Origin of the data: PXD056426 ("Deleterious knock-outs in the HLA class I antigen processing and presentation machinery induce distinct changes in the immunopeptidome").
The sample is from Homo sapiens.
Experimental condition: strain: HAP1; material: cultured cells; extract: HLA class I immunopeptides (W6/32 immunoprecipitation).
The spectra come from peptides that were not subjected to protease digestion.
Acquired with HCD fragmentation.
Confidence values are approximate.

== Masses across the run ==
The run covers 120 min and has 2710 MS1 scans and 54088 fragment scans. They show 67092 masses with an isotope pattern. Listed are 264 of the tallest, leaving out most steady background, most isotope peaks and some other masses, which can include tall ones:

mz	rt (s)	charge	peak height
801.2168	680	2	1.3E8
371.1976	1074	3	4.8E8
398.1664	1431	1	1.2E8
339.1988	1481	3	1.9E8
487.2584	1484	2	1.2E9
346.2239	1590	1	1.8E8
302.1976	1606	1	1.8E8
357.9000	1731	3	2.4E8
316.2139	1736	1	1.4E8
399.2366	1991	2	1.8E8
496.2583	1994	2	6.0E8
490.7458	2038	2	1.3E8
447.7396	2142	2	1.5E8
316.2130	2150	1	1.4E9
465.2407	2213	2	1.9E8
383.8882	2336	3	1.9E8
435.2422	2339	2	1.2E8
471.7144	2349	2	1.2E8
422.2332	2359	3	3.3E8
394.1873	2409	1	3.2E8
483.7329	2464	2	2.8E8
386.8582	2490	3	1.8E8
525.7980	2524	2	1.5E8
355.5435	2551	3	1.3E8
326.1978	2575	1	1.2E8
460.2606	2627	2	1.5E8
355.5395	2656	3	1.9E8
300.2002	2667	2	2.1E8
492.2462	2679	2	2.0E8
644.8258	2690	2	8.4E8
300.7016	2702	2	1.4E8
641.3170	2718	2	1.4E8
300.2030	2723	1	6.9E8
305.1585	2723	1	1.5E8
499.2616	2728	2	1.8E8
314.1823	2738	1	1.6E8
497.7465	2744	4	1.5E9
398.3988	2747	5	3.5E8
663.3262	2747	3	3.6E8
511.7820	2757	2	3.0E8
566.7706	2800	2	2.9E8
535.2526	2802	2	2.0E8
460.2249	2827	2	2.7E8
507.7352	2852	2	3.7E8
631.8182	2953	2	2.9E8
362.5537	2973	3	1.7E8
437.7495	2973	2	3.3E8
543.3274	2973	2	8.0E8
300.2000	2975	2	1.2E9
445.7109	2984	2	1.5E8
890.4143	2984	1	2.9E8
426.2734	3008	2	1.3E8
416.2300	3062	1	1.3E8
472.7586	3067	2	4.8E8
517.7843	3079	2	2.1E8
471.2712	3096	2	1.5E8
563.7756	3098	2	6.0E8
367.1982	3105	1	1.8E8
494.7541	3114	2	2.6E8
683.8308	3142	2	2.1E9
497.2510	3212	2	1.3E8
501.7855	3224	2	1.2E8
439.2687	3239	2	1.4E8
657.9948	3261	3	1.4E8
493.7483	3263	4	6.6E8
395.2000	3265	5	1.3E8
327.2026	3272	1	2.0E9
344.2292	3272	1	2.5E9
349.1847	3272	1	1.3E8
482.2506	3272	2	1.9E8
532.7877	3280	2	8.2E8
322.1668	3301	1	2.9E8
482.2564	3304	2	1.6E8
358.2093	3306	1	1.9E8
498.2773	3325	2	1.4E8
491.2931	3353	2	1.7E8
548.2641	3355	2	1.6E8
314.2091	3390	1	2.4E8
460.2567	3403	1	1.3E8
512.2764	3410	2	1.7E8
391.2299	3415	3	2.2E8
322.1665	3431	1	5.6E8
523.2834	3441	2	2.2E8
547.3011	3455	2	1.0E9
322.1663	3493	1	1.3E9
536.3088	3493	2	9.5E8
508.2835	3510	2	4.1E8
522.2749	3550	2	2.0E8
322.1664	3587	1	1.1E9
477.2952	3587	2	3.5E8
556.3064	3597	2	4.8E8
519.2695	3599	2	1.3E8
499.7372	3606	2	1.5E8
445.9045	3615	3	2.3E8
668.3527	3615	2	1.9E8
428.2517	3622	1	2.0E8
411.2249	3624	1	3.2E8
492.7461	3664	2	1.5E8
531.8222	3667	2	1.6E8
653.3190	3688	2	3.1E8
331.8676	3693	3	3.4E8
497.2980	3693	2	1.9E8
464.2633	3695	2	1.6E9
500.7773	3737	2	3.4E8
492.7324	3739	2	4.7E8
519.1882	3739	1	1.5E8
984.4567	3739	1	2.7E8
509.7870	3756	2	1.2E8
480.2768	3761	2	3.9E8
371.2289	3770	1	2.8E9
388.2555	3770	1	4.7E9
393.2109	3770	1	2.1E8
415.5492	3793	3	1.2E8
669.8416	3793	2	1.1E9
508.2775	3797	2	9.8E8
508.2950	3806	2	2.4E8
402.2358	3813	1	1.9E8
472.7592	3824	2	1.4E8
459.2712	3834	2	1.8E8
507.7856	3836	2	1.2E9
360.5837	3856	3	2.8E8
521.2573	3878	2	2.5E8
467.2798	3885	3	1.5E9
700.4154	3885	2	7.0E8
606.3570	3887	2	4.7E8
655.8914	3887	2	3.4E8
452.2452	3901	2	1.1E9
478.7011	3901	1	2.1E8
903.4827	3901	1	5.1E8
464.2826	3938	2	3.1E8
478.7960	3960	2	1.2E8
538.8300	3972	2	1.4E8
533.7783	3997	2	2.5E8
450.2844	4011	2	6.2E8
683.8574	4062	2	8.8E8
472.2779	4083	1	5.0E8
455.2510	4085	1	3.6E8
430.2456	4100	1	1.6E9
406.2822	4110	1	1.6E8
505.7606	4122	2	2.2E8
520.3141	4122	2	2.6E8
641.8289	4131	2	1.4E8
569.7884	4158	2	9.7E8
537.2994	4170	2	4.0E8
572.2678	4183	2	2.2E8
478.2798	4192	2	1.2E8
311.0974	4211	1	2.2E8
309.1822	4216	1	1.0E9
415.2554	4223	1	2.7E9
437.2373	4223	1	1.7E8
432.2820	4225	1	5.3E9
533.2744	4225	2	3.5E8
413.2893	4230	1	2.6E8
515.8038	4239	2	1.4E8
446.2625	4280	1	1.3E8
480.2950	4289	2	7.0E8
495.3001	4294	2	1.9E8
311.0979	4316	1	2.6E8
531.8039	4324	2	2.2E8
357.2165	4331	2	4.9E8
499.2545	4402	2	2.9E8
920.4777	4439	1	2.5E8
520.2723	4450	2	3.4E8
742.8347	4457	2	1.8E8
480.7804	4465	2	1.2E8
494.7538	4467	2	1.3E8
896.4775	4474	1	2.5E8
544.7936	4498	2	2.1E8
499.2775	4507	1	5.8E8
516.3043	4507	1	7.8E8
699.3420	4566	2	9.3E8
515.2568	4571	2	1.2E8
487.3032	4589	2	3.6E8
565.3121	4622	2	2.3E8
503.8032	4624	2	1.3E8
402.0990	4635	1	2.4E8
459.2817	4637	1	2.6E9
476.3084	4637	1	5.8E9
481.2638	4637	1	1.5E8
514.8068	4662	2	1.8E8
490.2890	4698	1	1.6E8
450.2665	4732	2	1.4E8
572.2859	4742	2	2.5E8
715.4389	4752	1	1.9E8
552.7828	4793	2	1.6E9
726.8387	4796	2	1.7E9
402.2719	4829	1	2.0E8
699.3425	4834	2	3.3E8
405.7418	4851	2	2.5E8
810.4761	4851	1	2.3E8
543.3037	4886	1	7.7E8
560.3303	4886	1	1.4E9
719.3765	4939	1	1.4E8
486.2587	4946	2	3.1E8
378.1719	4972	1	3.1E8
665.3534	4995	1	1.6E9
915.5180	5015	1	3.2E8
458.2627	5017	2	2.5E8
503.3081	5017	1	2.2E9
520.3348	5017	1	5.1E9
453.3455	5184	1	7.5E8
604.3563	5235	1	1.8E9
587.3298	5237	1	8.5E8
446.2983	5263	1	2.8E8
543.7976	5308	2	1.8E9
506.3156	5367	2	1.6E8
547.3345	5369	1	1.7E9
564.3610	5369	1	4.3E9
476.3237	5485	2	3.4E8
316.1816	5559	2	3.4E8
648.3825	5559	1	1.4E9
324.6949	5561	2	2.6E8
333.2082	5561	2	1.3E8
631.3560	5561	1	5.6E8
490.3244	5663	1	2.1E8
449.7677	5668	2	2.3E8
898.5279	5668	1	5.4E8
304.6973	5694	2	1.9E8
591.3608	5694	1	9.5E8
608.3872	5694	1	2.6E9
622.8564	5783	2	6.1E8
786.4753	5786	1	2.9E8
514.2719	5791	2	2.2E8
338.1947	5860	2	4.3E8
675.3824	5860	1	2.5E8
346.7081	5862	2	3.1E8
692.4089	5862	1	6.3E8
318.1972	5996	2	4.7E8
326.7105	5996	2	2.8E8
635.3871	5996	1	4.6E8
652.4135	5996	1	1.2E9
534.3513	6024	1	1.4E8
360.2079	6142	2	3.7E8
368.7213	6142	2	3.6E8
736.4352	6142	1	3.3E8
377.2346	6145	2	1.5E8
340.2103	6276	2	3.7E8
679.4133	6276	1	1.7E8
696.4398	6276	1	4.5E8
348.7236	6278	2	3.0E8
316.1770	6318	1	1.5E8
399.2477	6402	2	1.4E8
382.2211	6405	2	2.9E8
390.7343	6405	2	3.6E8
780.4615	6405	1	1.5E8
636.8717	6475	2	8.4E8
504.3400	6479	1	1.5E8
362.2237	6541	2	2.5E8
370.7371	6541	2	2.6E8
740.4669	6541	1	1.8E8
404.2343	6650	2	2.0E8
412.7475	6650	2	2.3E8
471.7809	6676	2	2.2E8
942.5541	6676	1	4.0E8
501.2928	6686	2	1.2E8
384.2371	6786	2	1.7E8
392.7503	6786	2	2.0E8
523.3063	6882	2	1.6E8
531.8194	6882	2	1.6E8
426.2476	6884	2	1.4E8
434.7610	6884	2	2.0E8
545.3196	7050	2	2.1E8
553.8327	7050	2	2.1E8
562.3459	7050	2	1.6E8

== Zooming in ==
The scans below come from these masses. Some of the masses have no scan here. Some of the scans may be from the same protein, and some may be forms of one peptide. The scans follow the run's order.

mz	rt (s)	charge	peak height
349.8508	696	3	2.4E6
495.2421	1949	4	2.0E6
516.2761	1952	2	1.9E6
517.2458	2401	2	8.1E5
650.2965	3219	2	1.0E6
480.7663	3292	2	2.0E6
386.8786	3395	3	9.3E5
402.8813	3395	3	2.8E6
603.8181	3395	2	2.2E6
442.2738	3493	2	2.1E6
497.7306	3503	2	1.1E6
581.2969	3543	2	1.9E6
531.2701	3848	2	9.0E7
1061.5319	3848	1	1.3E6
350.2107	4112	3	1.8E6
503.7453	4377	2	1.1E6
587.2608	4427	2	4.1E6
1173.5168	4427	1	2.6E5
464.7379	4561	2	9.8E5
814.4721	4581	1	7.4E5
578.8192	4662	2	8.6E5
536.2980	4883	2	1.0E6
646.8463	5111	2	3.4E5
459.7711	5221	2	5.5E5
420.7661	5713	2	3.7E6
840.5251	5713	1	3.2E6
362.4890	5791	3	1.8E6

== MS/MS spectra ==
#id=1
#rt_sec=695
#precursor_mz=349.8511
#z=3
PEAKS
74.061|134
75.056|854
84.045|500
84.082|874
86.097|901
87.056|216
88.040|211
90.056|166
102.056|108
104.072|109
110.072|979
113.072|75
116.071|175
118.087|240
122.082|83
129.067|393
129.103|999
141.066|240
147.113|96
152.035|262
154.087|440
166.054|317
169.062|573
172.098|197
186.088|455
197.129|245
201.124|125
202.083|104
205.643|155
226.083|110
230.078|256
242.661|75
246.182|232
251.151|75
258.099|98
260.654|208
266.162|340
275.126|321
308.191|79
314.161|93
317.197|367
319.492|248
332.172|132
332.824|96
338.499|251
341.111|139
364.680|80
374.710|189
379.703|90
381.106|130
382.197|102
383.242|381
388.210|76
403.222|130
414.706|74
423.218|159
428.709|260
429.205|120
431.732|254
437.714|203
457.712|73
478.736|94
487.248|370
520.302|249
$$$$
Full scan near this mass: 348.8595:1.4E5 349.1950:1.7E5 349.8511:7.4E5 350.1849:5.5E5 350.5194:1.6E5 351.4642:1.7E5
Match: GQNDIHHKV - 99%
Source protein: Ras GTPase-activating protein-binding protein 2 (G3BP2, Q9UN86)
Assigned peaks: 84.045 [immonium Q-NH3]; 84.082 [immonium K-NH3]; 86.097 [immonium L/I]; 87.056 [immonium N]; 88.040 [immonium D]; 110.072 [immonium H]; 118.087 [y1]; 169.062 [b2-NH3]; 186.088 [b2]; 246.182 [y2]; 260.654 [y4^2]; 317.197 [y5^2]; 374.710 [y6^2]; 383.242 [y3]; 388.210 [IHH internal]; 403.222 [HHK internal]; 423.218 [y7-NH3^2]; 431.732 [y7^2]; 487.248 [y8-NH3^2]; 520.302 [y4]

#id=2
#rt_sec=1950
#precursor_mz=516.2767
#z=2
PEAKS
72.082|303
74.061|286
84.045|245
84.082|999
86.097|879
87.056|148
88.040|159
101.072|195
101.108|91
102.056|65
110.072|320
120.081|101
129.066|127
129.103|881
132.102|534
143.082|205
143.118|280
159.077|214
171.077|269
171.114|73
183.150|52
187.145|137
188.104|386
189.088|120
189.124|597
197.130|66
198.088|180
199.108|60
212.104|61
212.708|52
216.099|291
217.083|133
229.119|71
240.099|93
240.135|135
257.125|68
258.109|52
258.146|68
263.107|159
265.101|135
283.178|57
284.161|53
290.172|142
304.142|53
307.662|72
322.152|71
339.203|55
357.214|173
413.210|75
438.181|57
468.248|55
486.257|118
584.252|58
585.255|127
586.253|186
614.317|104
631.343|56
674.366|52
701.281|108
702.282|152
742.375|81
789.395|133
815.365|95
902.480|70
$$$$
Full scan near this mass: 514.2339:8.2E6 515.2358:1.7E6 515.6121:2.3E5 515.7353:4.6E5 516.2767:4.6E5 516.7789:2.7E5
Match: KEVEQQTGL - 99%
Source protein: Centrosomal protein of 295 kDa (CEP295, Q9C0D2)
Assigned peaks: 72.082 [immonium V]; 74.061 [immonium T]; 84.045 [immonium E-H2O]; 84.082 [immonium K-NH3]; 86.097 [immonium L/I]; 101.072 [immonium Q]; 101.108 [a1]; 102.056 [immonium E]; 132.102 [y1]; 171.114 [y2-H2O]; 189.124 [y2]; 240.135 [b2-H2O]; 258.146 [b2]; 290.172 [y3]; 307.662 [b5^2]; 339.203 [b3-H2O]; 357.214 [b3]; 413.210 [b7-H2O^2]; 468.248 [b4-H2O]; 486.257 [b4]; 614.317 [b5]; 742.375 [b6]

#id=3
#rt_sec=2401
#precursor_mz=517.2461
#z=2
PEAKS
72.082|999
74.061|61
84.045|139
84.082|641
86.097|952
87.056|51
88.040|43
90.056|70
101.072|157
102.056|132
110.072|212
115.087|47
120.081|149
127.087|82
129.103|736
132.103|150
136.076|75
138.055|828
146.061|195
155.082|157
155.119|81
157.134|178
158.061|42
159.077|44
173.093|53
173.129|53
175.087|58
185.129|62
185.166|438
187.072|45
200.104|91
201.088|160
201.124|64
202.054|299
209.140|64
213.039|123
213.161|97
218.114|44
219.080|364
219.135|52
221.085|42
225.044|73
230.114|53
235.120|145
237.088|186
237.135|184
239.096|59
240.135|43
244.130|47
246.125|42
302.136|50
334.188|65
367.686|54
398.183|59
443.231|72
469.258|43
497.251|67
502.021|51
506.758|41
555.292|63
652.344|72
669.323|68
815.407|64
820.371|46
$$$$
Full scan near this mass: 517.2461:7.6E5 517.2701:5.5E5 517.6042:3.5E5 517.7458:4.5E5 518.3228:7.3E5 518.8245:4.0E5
Match: AM(+15.99)YPHVTQA - 99%
Source protein: Mitochondrial Rho GTPase 1 (RHOT1, Q8IXI2)
Assigned peaks: 72.082 [immonium V]; 74.061 [immonium T]; 84.045 [immonium Q-NH3]; 90.056 [y1]; 101.072 [immonium Q]; 110.072 [immonium H]; 136.076 [immonium Y]; 155.082 [b2-CH4SO]; 200.104 [y2-H2O]; 201.088 [y2-NH3]; 218.114 [y2]; 219.080 [b2]; 302.136 [y3-NH3]; 334.188 [PHV internal]; 398.183 [YPH internal]; 497.251 [YPHV internal]; 555.292 [y5]; 652.344 [y6]; 815.407 [y7]

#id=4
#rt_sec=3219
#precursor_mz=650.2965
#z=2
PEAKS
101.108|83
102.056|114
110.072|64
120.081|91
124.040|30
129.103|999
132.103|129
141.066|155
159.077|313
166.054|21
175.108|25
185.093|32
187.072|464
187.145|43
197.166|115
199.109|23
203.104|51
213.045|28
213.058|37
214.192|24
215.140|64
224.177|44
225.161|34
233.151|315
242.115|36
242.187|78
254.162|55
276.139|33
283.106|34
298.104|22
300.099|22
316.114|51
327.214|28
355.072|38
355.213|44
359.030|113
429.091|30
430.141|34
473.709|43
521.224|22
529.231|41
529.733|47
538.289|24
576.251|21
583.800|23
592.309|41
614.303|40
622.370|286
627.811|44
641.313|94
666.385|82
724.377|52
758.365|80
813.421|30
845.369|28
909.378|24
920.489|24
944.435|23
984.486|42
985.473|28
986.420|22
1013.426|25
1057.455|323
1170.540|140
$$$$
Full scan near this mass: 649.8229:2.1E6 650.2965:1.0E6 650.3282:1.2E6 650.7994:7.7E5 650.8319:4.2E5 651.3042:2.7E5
Match: GEEGNM(+15.99)KFGTTL - 90%
Source protein: Antizyme inhibitor 1 (AZIN1, O14977)
Assigned peaks: 101.108 [immonium K]; 102.056 [immonium E]; 120.081 [immonium F]; 132.103 [y1]; 159.077 [a2]; 187.072 [b2]; 215.140 [y2-H2O]; 233.151 [y2]; 298.104 [b3-H2O]; 316.114 [b3]; 538.289 [y5]; 666.385 [y6]; 813.421 [y7]; 909.378 [b8]; 920.489 [y9-CH4SO]; 984.486 [y9]

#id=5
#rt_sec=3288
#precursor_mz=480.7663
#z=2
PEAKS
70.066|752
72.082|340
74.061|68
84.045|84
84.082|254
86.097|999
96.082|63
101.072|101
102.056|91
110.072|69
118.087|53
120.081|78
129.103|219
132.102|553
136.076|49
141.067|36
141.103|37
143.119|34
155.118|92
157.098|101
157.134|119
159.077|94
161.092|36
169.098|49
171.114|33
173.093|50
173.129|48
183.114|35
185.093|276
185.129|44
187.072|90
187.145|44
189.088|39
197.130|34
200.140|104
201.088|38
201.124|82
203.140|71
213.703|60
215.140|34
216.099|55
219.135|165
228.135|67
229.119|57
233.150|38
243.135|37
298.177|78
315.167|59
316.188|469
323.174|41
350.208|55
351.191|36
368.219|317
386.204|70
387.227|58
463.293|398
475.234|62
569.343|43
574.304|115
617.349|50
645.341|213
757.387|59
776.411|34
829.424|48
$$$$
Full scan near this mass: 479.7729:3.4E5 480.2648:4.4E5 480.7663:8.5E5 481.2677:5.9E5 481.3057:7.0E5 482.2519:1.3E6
Match: KMSQVAPSL - 99%
Source protein: Nucleolar protein 56 (NOP56, O00567)
Assigned peaks: 70.066 [immonium P]; 72.082 [immonium V]; 84.045 [immonium Q-NH3]; 84.082 [immonium K-NH3]; 86.097 [immonium L/I]; 101.072 [immonium Q]; 132.102 [y1]; 141.103 [AP-CO internal]; 143.119 [VA-CO internal]; 157.098 [PS-CO internal]; 169.098 [AP internal]; 171.114 [VA internal]; 185.093 [PS internal]; 200.140 [QV-CO internal]; 201.124 [y2-H2O]; 216.099 [SQ internal]; 219.135 [y2]; 228.135 [QV internal]; 229.119 [b4-H2O^2]; 298.177 [y3-H2O]; 315.167 [SQV internal]; 316.188 [y3]; 323.174 [b6^2]; 386.204 [SQVA internal]; 387.227 [y4]; 475.234 [b4]; 574.304 [b5]; 617.349 [a6]; 645.341 [b6]; 829.424 [b8]

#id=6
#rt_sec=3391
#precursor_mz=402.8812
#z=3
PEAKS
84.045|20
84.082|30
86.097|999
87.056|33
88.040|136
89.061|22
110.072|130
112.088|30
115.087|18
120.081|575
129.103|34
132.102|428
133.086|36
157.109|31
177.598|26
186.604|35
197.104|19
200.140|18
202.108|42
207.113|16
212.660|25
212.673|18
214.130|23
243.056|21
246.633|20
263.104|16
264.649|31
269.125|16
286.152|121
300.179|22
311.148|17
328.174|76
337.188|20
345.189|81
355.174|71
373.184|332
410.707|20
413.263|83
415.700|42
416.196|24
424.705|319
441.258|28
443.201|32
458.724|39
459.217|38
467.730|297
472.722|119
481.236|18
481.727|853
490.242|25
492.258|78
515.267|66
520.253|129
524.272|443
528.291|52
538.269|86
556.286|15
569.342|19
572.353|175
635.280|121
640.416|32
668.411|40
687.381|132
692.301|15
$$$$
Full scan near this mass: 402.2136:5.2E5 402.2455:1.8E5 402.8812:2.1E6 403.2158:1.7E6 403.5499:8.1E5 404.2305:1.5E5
Match: RESFDGRNIL - 99%
Source protein: Activating signal cointegrator 1 complex subunit 1 (ASCC1, Q8N9N2)
Assigned peaks: 84.045 [immonium E-H2O]; 86.097 [immonium L/I]; 87.056 [immonium N]; 88.040 [immonium D]; 112.088 [immonium R-NH3]; 120.081 [immonium F]; 132.102 [y1]; 214.130 [GR internal]; 263.104 [FD internal]; 269.125 [b2-NH3]; 286.152 [b2]; 328.174 [GRN internal]; 345.189 [a3]; 355.174 [b3-H2O]; 373.184 [b3]; 415.700 [b7-H2O^2]; 416.196 [b7-NH3^2]; 424.705 [b7^2]; 441.258 [GRNI internal]; 443.201 [DGRN internal]; 472.722 [b8-H2O^2]; 481.727 [b8^2]; 492.258 [a4]; 520.253 [b4]; 538.269 [b9^2]; 572.353 [y5]; 635.280 [b5]; 687.381 [y6]; 692.301 [b6]

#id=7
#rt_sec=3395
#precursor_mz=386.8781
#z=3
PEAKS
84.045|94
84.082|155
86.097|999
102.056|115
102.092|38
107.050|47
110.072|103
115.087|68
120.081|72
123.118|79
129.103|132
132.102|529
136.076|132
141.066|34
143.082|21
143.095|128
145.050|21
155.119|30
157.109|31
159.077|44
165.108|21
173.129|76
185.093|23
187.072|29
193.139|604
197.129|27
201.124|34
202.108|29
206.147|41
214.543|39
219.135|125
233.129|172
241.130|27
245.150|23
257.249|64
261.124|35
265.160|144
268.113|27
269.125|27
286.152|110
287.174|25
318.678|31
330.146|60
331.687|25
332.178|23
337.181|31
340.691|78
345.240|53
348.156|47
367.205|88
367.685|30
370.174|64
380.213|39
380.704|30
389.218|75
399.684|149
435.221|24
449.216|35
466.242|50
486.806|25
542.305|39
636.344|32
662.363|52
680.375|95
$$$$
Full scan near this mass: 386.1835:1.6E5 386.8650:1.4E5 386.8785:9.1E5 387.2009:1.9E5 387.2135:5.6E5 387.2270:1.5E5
Match: KEAHLTPYSL - 99%
Source protein: Replication factor C subunit 1 (RFC1, P35251)
Assigned peaks: 84.045 [immonium E-H2O]; 84.082 [immonium K-NH3]; 86.097 [immonium L/I]; 102.056 [immonium E]; 110.072 [immonium H]; 132.102 [y1]; 136.076 [immonium Y]; 201.124 [y2-H2O]; 219.135 [y2]; 233.129 [PY-CO internal]; 261.124 [PY internal]; 330.146 [PYS-H2O internal]; 331.687 [b6-H2O^2]; 332.178 [b6-NH3^2]; 340.691 [b6^2]; 348.156 [PYS internal]; 380.213 [b7-H2O^2]; 380.704 [b7-NH3^2]; 389.218 [b7^2]; 449.216 [b4-NH3]; 466.242 [b4]; 662.363 [b6-H2O]; 680.375 [b6]

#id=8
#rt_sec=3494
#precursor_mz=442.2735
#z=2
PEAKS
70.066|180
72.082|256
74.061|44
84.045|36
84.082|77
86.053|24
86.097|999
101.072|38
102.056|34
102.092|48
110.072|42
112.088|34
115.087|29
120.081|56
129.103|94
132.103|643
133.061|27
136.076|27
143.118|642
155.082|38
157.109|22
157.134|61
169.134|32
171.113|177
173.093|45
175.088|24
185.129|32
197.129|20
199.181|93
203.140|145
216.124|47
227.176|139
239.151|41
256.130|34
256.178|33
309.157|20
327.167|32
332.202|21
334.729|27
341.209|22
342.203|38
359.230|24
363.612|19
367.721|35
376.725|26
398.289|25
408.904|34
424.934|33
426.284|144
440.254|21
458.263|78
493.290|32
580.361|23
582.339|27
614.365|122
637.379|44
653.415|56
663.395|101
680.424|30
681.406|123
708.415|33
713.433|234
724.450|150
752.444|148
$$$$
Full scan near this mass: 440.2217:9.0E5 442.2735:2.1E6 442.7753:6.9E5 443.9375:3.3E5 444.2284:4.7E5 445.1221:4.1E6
Match: GLVRPGTAL - 99%
Source protein: Desmoplakin (DSP, P15924)
Assigned peaks: 70.066 [immonium P]; 72.082 [immonium V]; 74.061 [immonium T]; 86.097 [immonium L/I]; 112.088 [immonium R-NH3]; 132.103 [y1]; 143.118 [a2]; 155.082 [PG internal]; 171.113 [b2]; 173.093 [TA internal]; 185.129 [y2-H2O]; 203.140 [y2]; 256.130 [PGT internal]; 256.178 [VR internal]; 327.167 [PGTA internal]; 332.202 [b7-H2O^2]; 341.209 [b7^2]; 367.721 [b8-H2O^2]; 376.725 [b8^2]; 398.289 [a4]; 426.284 [b4]; 440.254 [y5-H2O]; 458.263 [y5]; 580.361 [b6]; 614.365 [y6]; 653.415 [a7]; 663.395 [b7-H2O]; 681.406 [b7]; 713.433 [y7]; 724.450 [a8]; 752.444 [b8]

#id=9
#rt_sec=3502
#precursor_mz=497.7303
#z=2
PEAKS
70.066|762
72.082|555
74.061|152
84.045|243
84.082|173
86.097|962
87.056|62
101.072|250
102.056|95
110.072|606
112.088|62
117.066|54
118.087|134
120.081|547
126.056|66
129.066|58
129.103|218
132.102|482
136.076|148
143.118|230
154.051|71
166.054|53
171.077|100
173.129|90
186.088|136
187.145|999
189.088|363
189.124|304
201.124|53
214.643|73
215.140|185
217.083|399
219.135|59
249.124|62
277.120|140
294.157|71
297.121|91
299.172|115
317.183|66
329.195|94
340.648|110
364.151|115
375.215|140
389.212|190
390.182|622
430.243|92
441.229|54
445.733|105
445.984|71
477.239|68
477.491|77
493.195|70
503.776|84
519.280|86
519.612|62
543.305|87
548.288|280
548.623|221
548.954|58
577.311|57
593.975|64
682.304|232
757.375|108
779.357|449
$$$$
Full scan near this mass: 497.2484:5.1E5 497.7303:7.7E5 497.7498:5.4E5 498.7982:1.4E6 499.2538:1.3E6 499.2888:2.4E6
Match: SEFEGQQGL - 99%
Source protein: Zinc finger protein 540 (ZNF540, Q8NDQ6)
Assigned peaks: 84.045 [immonium E-H2O]; 86.097 [immonium L/I]; 101.072 [immonium Q]; 102.056 [immonium E]; 120.081 [immonium F]; 132.102 [y1]; 189.088 [a2]; 189.124 [y2]; 217.083 [b2]; 299.172 [y3-H2O]; 317.183 [y3]; 364.151 [b3]; 493.195 [b4]

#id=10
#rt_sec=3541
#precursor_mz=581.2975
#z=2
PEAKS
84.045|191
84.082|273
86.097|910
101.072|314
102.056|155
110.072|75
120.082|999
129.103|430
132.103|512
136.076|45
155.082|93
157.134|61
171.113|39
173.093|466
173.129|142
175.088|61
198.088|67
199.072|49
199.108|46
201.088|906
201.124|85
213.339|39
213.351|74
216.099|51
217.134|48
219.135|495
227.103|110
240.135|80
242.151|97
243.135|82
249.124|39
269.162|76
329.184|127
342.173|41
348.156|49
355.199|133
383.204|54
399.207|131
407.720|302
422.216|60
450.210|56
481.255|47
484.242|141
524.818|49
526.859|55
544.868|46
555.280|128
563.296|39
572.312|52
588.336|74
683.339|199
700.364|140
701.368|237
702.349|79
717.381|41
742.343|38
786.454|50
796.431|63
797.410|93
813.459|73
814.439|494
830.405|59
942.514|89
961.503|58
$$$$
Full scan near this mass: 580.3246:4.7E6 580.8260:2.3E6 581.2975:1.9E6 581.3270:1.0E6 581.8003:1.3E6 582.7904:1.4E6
Match: AEFPEKEAQL - 99%
Source protein: Nesprin-3 (SYNE3, Q6ZMZ3)
Assigned peaks: 84.045 [immonium E-H2O]; 84.082 [immonium K-NH3]; 86.097 [immonium L/I]; 101.072 [immonium Q]; 102.056 [immonium E]; 120.082 [immonium F]; 132.103 [y1]; 173.093 [a2]; 199.108 [PE-CO internal]; 201.088 [b2]; 227.103 [PE internal]; 242.151 [y2-H2O]; 243.135 [y2-NH3]; 329.184 [KEA internal]; 348.156 [b3]; 355.199 [PEK internal]; 399.207 [y7-NH3^2]; 407.720 [y7^2]; 481.255 [y8^2]; 484.242 [PEKE internal]; 555.280 [PEKEA internal]; 588.336 [y5]; 683.339 [PEKEAQ internal]; 702.349 [b6]; 717.381 [y6]; 796.431 [y7-H2O]; 797.410 [y7-NH3]; 814.439 [y7]; 961.503 [y8]

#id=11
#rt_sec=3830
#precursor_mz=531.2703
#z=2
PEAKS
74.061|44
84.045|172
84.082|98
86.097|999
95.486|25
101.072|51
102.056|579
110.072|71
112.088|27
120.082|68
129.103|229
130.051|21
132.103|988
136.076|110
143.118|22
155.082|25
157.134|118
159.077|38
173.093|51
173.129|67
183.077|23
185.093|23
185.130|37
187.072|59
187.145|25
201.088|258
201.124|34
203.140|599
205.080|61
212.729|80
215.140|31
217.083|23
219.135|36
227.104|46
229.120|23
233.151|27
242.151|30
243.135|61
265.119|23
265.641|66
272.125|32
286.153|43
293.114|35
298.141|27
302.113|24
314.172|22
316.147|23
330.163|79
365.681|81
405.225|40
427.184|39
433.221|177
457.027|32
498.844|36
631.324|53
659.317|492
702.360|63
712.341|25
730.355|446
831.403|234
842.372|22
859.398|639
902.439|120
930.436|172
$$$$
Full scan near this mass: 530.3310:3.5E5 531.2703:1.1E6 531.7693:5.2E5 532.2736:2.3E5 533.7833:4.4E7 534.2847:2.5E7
Match: REFPEAEAL - 99%
Source protein: TBC1 domain family member 16 (TBC1D16, Q8TBP0)
Assigned peaks: 84.045 [immonium E-H2O]; 86.097 [immonium L/I]; 102.056 [immonium E]; 112.088 [immonium R-NH3]; 120.082 [immonium F]; 132.103 [y1]; 173.093 [EA-CO internal]; 183.077 [EA-H2O internal]; 185.130 [y2-H2O]; 201.088 [EA internal]; 203.140 [y2]; 227.104 [PE internal]; 265.641 [b4^2]; 272.125 [AEA internal]; 286.153 [b2]; 298.141 [PEA internal]; 314.172 [y3-H2O]; 330.163 [b5^2]; 365.681 [b6^2]; 405.225 [a3]; 427.184 [PEAE internal]; 433.221 [b3]; 631.324 [a5]; 659.317 [b5]; 702.360 [a6]; 712.341 [b6-H2O]; 730.355 [b6]; 831.403 [a7]; 842.372 [b7-NH3]; 859.398 [b7]; 902.439 [a8]; 930.436 [b8]

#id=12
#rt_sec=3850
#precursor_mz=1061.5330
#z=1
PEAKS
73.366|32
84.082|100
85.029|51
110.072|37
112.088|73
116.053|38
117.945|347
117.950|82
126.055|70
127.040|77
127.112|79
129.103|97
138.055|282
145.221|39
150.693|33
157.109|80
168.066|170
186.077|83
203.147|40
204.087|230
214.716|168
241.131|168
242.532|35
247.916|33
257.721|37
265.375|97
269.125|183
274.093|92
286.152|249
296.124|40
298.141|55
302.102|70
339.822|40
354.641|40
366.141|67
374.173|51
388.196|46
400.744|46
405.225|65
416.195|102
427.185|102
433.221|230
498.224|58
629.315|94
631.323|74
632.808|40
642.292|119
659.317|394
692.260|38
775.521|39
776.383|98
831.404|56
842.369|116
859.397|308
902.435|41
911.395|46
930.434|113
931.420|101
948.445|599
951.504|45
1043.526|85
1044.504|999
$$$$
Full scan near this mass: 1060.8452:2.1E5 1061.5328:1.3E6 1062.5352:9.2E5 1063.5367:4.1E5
The same neutral mass as scan 11, at another charge and at about the same time. The peaks in common include scan 11's b2, b3, b5, b7 and b8.
Match: REFPEAEAL - 99%
Source protein: TBC1 domain family member 16 (TBC1D16, Q8TBP0)
Assigned peaks: 112.088 [immonium R-NH3]; 286.152 [b2]; 298.141 [PEA internal]; 374.173 [EFP internal]; 405.225 [a3]; 427.185 [PEAE internal]; 433.221 [b3]; 498.224 [PEAEA internal]; 629.315 [y6]; 631.323 [a5]; 642.292 [b5-NH3]; 659.317 [b5]; 776.383 [y7]; 831.404 [a7]; 842.369 [b7-NH3]; 859.397 [b7]; 902.435 [a8]; 930.434 [b8]; 1043.526 [prec-H2O]; 1044.504 [prec-NH3]

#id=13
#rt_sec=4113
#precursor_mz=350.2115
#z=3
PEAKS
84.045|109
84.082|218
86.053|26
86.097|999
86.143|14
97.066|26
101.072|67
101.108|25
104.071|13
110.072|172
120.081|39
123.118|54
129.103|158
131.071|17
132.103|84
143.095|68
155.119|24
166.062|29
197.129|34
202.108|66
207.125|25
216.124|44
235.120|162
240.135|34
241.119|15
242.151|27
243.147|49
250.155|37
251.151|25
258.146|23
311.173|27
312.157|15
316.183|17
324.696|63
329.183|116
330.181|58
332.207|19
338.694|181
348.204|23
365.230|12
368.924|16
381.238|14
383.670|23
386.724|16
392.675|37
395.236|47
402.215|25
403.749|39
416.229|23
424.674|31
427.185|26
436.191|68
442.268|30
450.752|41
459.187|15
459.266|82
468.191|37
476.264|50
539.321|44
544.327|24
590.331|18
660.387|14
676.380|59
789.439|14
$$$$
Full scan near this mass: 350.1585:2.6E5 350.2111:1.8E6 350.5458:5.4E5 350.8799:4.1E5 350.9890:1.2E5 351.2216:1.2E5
Match: KEALPHLQI - 99%
Source protein: S-phase kinase-associated protein 2 (SKP2, Q13309)
Assigned peaks: 84.045 [immonium E-H2O]; 84.082 [immonium K-NH3]; 86.097 [immonium L/I]; 101.072 [immonium Q]; 101.108 [a1]; 110.072 [immonium H]; 132.103 [y1]; 207.125 [PH-CO internal]; 235.120 [PH internal]; 240.135 [b2-H2O]; 241.119 [b2-NH3]; 242.151 [y2-H2O]; 251.151 [HL internal]; 258.146 [b2]; 311.173 [b3-H2O]; 312.157 [b3-NH3]; 329.183 [b3]; 330.181 [b6-NH3^2]; 338.694 [b6^2]; 348.204 [LPH internal]; 386.724 [b7-NH3^2]; 395.236 [b7^2]; 442.268 [b4]; 450.752 [b8-NH3^2]; 459.266 [b8^2]; 476.264 [PHLQ internal]; 539.321 [b5]; 590.331 [y5-NH3]; 676.380 [b6]

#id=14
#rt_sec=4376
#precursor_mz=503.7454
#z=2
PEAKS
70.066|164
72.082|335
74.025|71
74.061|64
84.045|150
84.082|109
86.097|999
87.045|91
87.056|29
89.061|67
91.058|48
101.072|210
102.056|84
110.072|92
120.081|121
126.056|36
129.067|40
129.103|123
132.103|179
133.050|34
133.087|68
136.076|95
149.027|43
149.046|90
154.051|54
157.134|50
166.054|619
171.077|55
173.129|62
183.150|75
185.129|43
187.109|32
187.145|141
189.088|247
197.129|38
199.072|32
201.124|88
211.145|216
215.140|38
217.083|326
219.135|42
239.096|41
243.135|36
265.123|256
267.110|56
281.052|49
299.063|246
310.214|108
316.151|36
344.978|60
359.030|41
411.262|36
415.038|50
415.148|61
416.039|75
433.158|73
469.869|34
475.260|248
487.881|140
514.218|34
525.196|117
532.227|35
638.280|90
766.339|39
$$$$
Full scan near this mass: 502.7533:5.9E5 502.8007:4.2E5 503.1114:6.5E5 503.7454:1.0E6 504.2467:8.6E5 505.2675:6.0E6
Match: SETDVPLVM(+15.99) - 99%
Source protein: Centrosomal protein of 295 kDa (CEP295, Q9C0D2)
Assigned peaks: 70.066 [immonium P]; 72.082 [immonium V]; 74.061 [immonium T]; 84.045 [immonium E-H2O]; 86.097 [immonium L/I]; 102.056 [immonium E]; 166.054 [y1]; 183.150 [PL-CO internal]; 189.088 [a2]; 197.129 [VP internal]; 199.072 [b2-H2O]; 201.124 [y2-CH4SO]; 211.145 [PL internal]; 217.083 [b2]; 265.123 [y2]; 310.214 [VPL internal]; 316.151 [TDV internal]; 411.262 [y4-CH4SO]; 415.148 [b4-H2O]; 433.158 [b4]; 475.260 [y4]; 514.218 [b5-H2O]; 532.227 [b5]

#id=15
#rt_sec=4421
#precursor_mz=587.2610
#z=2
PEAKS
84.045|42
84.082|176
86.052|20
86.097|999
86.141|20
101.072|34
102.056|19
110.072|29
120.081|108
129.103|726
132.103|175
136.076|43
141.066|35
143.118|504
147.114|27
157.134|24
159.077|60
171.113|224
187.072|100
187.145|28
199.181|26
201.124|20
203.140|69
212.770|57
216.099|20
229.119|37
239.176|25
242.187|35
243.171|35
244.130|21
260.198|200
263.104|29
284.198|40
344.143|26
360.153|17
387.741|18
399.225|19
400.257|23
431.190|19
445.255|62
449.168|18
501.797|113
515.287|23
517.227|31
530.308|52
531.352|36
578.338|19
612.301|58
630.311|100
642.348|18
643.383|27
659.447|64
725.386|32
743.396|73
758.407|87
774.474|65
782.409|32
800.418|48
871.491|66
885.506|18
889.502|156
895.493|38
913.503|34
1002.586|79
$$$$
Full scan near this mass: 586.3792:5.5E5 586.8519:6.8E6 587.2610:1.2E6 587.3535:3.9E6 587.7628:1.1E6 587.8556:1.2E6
Match: GEFDYSGSQAI - 90%
Source protein: Multifunctional protein CAD (CAD, P27708)
Assigned peaks: 84.045 [immonium E-H2O]; 86.097 [immonium L/I]; 101.072 [immonium Q]; 102.056 [immonium E]; 120.081 [immonium F]; 132.103 [y1]; 136.076 [immonium Y]; 159.077 [a2]; 187.072 [b2]; 203.140 [y2]; 360.153 [SGSQ internal]; 449.168 [b4]

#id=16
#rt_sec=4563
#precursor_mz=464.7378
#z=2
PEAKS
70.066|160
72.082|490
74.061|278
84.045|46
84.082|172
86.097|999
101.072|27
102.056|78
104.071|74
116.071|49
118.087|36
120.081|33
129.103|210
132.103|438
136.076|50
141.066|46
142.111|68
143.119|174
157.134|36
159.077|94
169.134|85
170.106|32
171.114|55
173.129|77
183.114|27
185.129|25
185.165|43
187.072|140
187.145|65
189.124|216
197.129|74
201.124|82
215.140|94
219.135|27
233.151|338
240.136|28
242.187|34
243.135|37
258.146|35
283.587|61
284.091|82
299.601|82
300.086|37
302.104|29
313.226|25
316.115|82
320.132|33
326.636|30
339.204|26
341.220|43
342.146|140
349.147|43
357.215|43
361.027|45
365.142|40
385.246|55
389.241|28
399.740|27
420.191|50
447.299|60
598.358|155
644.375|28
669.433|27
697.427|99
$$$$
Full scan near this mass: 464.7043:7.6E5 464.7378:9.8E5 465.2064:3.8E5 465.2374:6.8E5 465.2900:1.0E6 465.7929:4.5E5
Match: GEEVEPVGL - 98%
Source protein: Multifunctional protein CAD (CAD, P27708)
Assigned peaks: 70.066 [immonium P]; 72.082 [immonium V]; 84.045 [immonium E-H2O]; 86.097 [immonium L/I]; 102.056 [immonium E]; 132.103 [y1]; 159.077 [a2]; 169.134 [PV-CO internal]; 171.114 [y2-H2O]; 187.072 [b2]; 189.124 [y2]; 197.129 [PV internal]; 316.115 [b3]; 385.246 [y4]

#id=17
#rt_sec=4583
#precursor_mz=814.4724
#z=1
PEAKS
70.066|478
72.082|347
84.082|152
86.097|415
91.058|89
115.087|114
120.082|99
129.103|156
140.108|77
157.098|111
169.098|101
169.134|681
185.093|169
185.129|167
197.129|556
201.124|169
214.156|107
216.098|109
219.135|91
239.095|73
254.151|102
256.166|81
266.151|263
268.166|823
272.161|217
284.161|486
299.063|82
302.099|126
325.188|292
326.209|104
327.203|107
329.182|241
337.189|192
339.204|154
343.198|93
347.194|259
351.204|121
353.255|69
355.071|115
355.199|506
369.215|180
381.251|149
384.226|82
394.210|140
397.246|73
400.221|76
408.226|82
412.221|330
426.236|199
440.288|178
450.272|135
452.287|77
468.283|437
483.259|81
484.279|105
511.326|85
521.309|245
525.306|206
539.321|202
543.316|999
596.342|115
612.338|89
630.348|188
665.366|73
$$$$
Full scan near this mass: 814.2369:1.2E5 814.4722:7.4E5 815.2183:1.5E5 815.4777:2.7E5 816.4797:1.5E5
Match: LASPVAGSL - 98%
Source protein: Uncharacterized protein C17orf113 (C17orf113, A0A1B0GUU1)
Assigned peaks: 70.066 [immonium P]; 72.082 [immonium V]; 86.097 [immonium L/I]; 185.129 [b2]; 201.124 [y2-H2O]; 216.098 [AGS internal]; 219.135 [y2]; 266.151 [SPV-H2O internal]; 268.166 [PVA internal]; 272.161 [b3]; 284.161 [SPV internal]; 325.188 [PVAG internal]; 329.182 [y4-H2O]; 347.194 [y4]; 351.204 [b4-H2O]; 355.199 [ASPV internal]; 369.215 [b4]; 412.221 [PVAGS internal]; 440.288 [a5]; 450.272 [b5-H2O]; 468.283 [b5]; 511.326 [a6]; 521.309 [b6-H2O]; 525.306 [y6-H2O]; 539.321 [b6]; 543.316 [y6]; 596.342 [b7]; 612.338 [y7-H2O]; 630.348 [y7]; 665.366 [b8-H2O]

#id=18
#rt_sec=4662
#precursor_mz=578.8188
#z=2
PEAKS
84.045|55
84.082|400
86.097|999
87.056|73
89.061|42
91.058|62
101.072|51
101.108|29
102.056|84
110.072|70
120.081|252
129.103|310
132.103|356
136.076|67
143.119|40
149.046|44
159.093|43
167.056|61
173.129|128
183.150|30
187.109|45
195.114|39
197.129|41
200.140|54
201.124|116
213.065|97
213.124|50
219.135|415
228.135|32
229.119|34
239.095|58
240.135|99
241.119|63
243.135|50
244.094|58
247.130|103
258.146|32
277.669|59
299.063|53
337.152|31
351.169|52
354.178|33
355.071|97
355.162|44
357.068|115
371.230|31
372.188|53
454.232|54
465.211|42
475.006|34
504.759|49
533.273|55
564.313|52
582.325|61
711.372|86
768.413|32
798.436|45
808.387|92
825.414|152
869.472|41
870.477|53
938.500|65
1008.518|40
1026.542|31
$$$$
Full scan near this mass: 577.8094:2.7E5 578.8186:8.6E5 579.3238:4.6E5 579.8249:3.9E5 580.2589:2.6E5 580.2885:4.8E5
Match: KENPIENISL - 99%
Source protein: E3 ubiquitin-protein ligase DZIP3 (DZIP3, Q86Y13)
Assigned peaks: 84.045 [immonium E-H2O]; 84.082 [immonium K-NH3]; 86.097 [immonium L/I]; 87.056 [immonium N]; 101.108 [a1]; 102.056 [immonium E]; 132.103 [y1]; 200.140 [NI-CO internal]; 201.124 [y2-H2O]; 219.135 [y2]; 228.135 [NI internal]; 240.135 [b2-H2O]; 241.119 [b2-NH3]; 243.135 [IE internal]; 244.094 [EN internal]; 258.146 [b2]; 354.178 [b3-H2O]; 355.162 [b3-NH3]; 372.188 [b3]; 454.232 [ENPI internal]; 504.759 [b9-NH3^2]; 564.313 [b5-H2O]; 582.325 [b5]; 711.372 [b6]; 768.413 [y7-NH3]; 808.387 [b7-NH3]; 825.414 [b7]; 938.500 [b8]

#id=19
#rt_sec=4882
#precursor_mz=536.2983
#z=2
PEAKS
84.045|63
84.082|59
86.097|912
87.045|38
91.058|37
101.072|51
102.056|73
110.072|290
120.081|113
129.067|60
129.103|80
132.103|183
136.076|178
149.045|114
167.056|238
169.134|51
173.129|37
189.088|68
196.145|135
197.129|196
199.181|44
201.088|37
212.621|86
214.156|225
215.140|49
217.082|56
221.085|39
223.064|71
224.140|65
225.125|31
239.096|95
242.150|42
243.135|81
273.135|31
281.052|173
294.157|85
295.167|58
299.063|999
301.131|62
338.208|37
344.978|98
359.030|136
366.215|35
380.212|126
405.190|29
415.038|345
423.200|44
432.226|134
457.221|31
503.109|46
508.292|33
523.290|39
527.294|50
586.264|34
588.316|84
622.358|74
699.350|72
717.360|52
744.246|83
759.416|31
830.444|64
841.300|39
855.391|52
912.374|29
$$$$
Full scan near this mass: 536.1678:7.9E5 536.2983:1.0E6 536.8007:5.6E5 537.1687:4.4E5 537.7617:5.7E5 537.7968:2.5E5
Match: QILEGVHYL - 98%
Source protein: Mitogen-activated protein kinase kinase kinase 2 (MAP3K2, Q9Y2U5)
Assigned peaks: 84.045 [immonium E-H2O]; 86.097 [immonium L/I]; 101.072 [a1]; 102.056 [immonium E]; 110.072 [immonium H]; 132.103 [y1]; 136.076 [immonium Y]; 214.156 [a2]; 224.140 [b2-H2O]; 225.125 [b2-NH3]; 242.150 [b2]; 294.157 [GVH internal]; 295.167 [y2]; 338.208 [b3-NH3]; 380.212 [b7-H2O^2]; 423.200 [EGVH internal]; 432.226 [y3]; 457.221 [GVHY internal]; 523.290 [b5-H2O]; 527.294 [prec-H2O^2]; 588.316 [y5]; 622.358 [b6-H2O]; 699.350 [y6-H2O]; 717.360 [y6]; 759.416 [b7-H2O]; 830.444 [y7]

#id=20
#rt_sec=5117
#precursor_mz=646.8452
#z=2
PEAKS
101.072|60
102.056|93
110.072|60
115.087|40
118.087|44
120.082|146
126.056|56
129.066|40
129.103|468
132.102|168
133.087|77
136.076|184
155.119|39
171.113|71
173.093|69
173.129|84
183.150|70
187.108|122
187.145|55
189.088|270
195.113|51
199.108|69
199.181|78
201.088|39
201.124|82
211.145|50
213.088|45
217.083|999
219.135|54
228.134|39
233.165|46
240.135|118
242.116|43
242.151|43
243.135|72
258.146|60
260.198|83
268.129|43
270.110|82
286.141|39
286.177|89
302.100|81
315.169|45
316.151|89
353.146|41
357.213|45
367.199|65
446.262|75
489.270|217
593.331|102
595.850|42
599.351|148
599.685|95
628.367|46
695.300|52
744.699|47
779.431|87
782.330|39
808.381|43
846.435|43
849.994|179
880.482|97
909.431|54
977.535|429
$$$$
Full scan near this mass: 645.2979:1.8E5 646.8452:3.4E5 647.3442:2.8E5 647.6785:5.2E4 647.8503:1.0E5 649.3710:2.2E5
Match: SEVPTSVFGEKL - 99%
Source protein: Nucleolar protein 56 (NOP56, O00567)
Assigned peaks: 102.056 [immonium E]; 120.082 [immonium F]; 132.102 [y1]; 171.113 [PT-CO internal]; 187.108 [SV internal]; 189.088 [a2]; 199.108 [PT internal]; 217.083 [b2]; 240.135 [EK-H2O internal]; 258.146 [EK internal]; 260.198 [y2]; 268.129 [PTS-H2O internal]; 286.141 [PTS internal]; 315.169 [GEK internal]; 316.151 [b3]; 446.262 [y4]; 489.270 [y9^2]; 593.331 [y5]; 779.431 [y7]; 880.482 [y8]; 977.535 [y9]

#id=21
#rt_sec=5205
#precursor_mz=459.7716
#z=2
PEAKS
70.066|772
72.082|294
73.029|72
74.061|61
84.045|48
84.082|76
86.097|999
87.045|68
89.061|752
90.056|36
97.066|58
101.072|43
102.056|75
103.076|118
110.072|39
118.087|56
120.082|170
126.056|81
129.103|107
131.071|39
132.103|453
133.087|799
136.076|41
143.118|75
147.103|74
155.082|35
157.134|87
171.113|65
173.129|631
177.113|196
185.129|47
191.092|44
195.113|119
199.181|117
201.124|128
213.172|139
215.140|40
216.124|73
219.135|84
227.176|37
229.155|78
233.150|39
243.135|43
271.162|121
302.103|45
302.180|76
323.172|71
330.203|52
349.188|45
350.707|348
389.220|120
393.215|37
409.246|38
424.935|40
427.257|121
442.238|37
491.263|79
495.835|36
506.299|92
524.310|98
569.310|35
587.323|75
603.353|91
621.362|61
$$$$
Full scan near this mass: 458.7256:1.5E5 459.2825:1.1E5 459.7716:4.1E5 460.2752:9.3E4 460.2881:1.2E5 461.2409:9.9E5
Match: SLPPPPPTL - 99%
Source protein: Centrosomal protein of 295 kDa (CEP295, Q9C0D2)
Assigned peaks: 70.066 [immonium P]; 74.061 [immonium T]; 86.097 [immonium L/I]; 132.103 [y1]; 173.129 [a2]; 201.124 [b2]; 215.140 [y2-H2O]; 233.150 [y2]; 330.203 [y3]; 389.220 [PPPP internal]; 393.215 [PPPT internal]; 409.246 [y4-H2O]; 427.257 [y4]; 506.299 [y5-H2O]; 524.310 [y5]; 587.323 [PPPPPT internal]; 603.353 [y6-H2O]; 621.362 [y6]

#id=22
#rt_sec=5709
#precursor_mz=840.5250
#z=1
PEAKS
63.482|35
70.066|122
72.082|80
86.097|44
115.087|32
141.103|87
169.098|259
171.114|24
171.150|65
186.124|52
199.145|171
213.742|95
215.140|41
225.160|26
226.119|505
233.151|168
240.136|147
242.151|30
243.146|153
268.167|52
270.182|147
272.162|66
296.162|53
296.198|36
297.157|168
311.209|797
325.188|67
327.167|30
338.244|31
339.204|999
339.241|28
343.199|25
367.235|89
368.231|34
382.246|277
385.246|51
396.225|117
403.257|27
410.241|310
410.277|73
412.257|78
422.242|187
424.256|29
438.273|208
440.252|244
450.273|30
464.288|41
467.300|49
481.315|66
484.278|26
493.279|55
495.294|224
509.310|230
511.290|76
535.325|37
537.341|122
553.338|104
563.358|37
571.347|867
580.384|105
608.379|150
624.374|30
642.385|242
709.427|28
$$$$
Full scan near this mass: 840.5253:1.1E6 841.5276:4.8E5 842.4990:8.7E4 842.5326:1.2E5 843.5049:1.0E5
Match: VVAPAGITL - 99%
Source protein: Inosine-5'-monophosphate dehydrogenase 2 (IMPDH2, P12268)
Assigned peaks: 70.066 [immonium P]; 72.082 [immonium V]; 86.097 [immonium L/I]; 171.150 [a2]; 199.145 [b2]; 215.140 [y2-H2O]; 226.119 [PAG internal]; 233.151 [y2]; 240.136 [APA internal]; 242.151 [AGI internal]; 268.167 [VAP internal]; 270.182 [b3]; 272.162 [GIT internal]; 297.157 [APAG internal]; 339.204 [VAPA internal]; 339.241 [a4]; 343.199 [AGIT internal]; 367.235 [b4]; 385.246 [y4-H2O]; 403.257 [y4]; 410.277 [a5]; 438.273 [b5]; 440.252 [PAGIT internal]; 467.300 [a6]; 495.294 [b6]; 553.338 [y6-H2O]; 571.347 [y6]; 580.384 [a7]; 608.379 [b7]; 624.374 [y7-H2O]; 642.385 [y7]; 709.427 [b8]

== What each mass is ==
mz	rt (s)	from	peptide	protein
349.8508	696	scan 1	GQNDIHHKV	G3BP2
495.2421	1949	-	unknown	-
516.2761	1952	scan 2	KEVEQQTGL	CEP295
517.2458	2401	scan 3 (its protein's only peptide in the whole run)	AM(+15.99)YPHVTQA	RHOT1 (rests on one peptide)
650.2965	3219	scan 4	GEEGNM(+15.99)KFGTTL	AZIN1
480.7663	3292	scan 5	KMSQVAPSL	NOP56
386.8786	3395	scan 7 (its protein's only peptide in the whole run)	KEAHLTPYSL	RFC1 (rests on one peptide)
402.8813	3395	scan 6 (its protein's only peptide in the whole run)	RESFDGRNIL	ASCC1 (rests on one peptide)
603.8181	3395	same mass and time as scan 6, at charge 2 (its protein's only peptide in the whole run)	RESFDGRNIL	ASCC1 (rests on one peptide)
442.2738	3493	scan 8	GLVRPGTAL	DSP
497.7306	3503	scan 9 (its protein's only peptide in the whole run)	SEFEGQQGL	ZNF540 (rests on one peptide)
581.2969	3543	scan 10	AEFPEKEAQL	SYNE3
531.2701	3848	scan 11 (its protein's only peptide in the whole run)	REFPEAEAL	TBC1D16 (rests on one peptide)
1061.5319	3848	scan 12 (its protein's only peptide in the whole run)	REFPEAEAL	TBC1D16 (rests on one peptide)
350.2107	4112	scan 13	KEALPHLQI	SKP2
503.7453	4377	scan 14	SETDVPLVM(+15.99)	CEP295
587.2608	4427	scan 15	GEFDYSGSQAI	CAD
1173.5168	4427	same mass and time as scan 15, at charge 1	GEFDYSGSQAI	CAD
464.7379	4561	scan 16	GEEVEPVGL	CAD
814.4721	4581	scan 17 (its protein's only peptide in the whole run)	LASPVAGSL	C17orf113 (rests on one peptide)
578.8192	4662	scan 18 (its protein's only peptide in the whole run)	KENPIENISL	DZIP3 (rests on one peptide)
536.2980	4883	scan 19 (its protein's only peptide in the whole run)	QILEGVHYL	MAP3K2 (rests on one peptide)
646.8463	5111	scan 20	SEVPTSVFGEKL	NOP56
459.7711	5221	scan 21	SLPPPPPTL	CEP295
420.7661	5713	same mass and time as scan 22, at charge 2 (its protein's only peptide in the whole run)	VVAPAGITL	IMPDH2 (rests on one peptide)
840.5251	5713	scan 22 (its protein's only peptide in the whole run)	VVAPAGITL	IMPDH2 (rests on one peptide)
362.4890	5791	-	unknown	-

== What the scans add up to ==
- Scans 2, 14 and 21: 3 peptides of Centrosomal protein of 295 kDa (CEP295, Q9C0D2). These scans cover residues 166-174, 368-376 and 877-885 of its 2601 residues.
- Scans 5 and 20: 2 peptides of Nucleolar protein 56 (NOP56, O00567). These scans cover residues 288-296 and 386-397 of its 594 residues.
- Scans 15 and 16: 2 peptides of Multifunctional protein CAD (CAD, P27708). These scans cover residues 410-420 and 1244-1252 of its 2225 residues.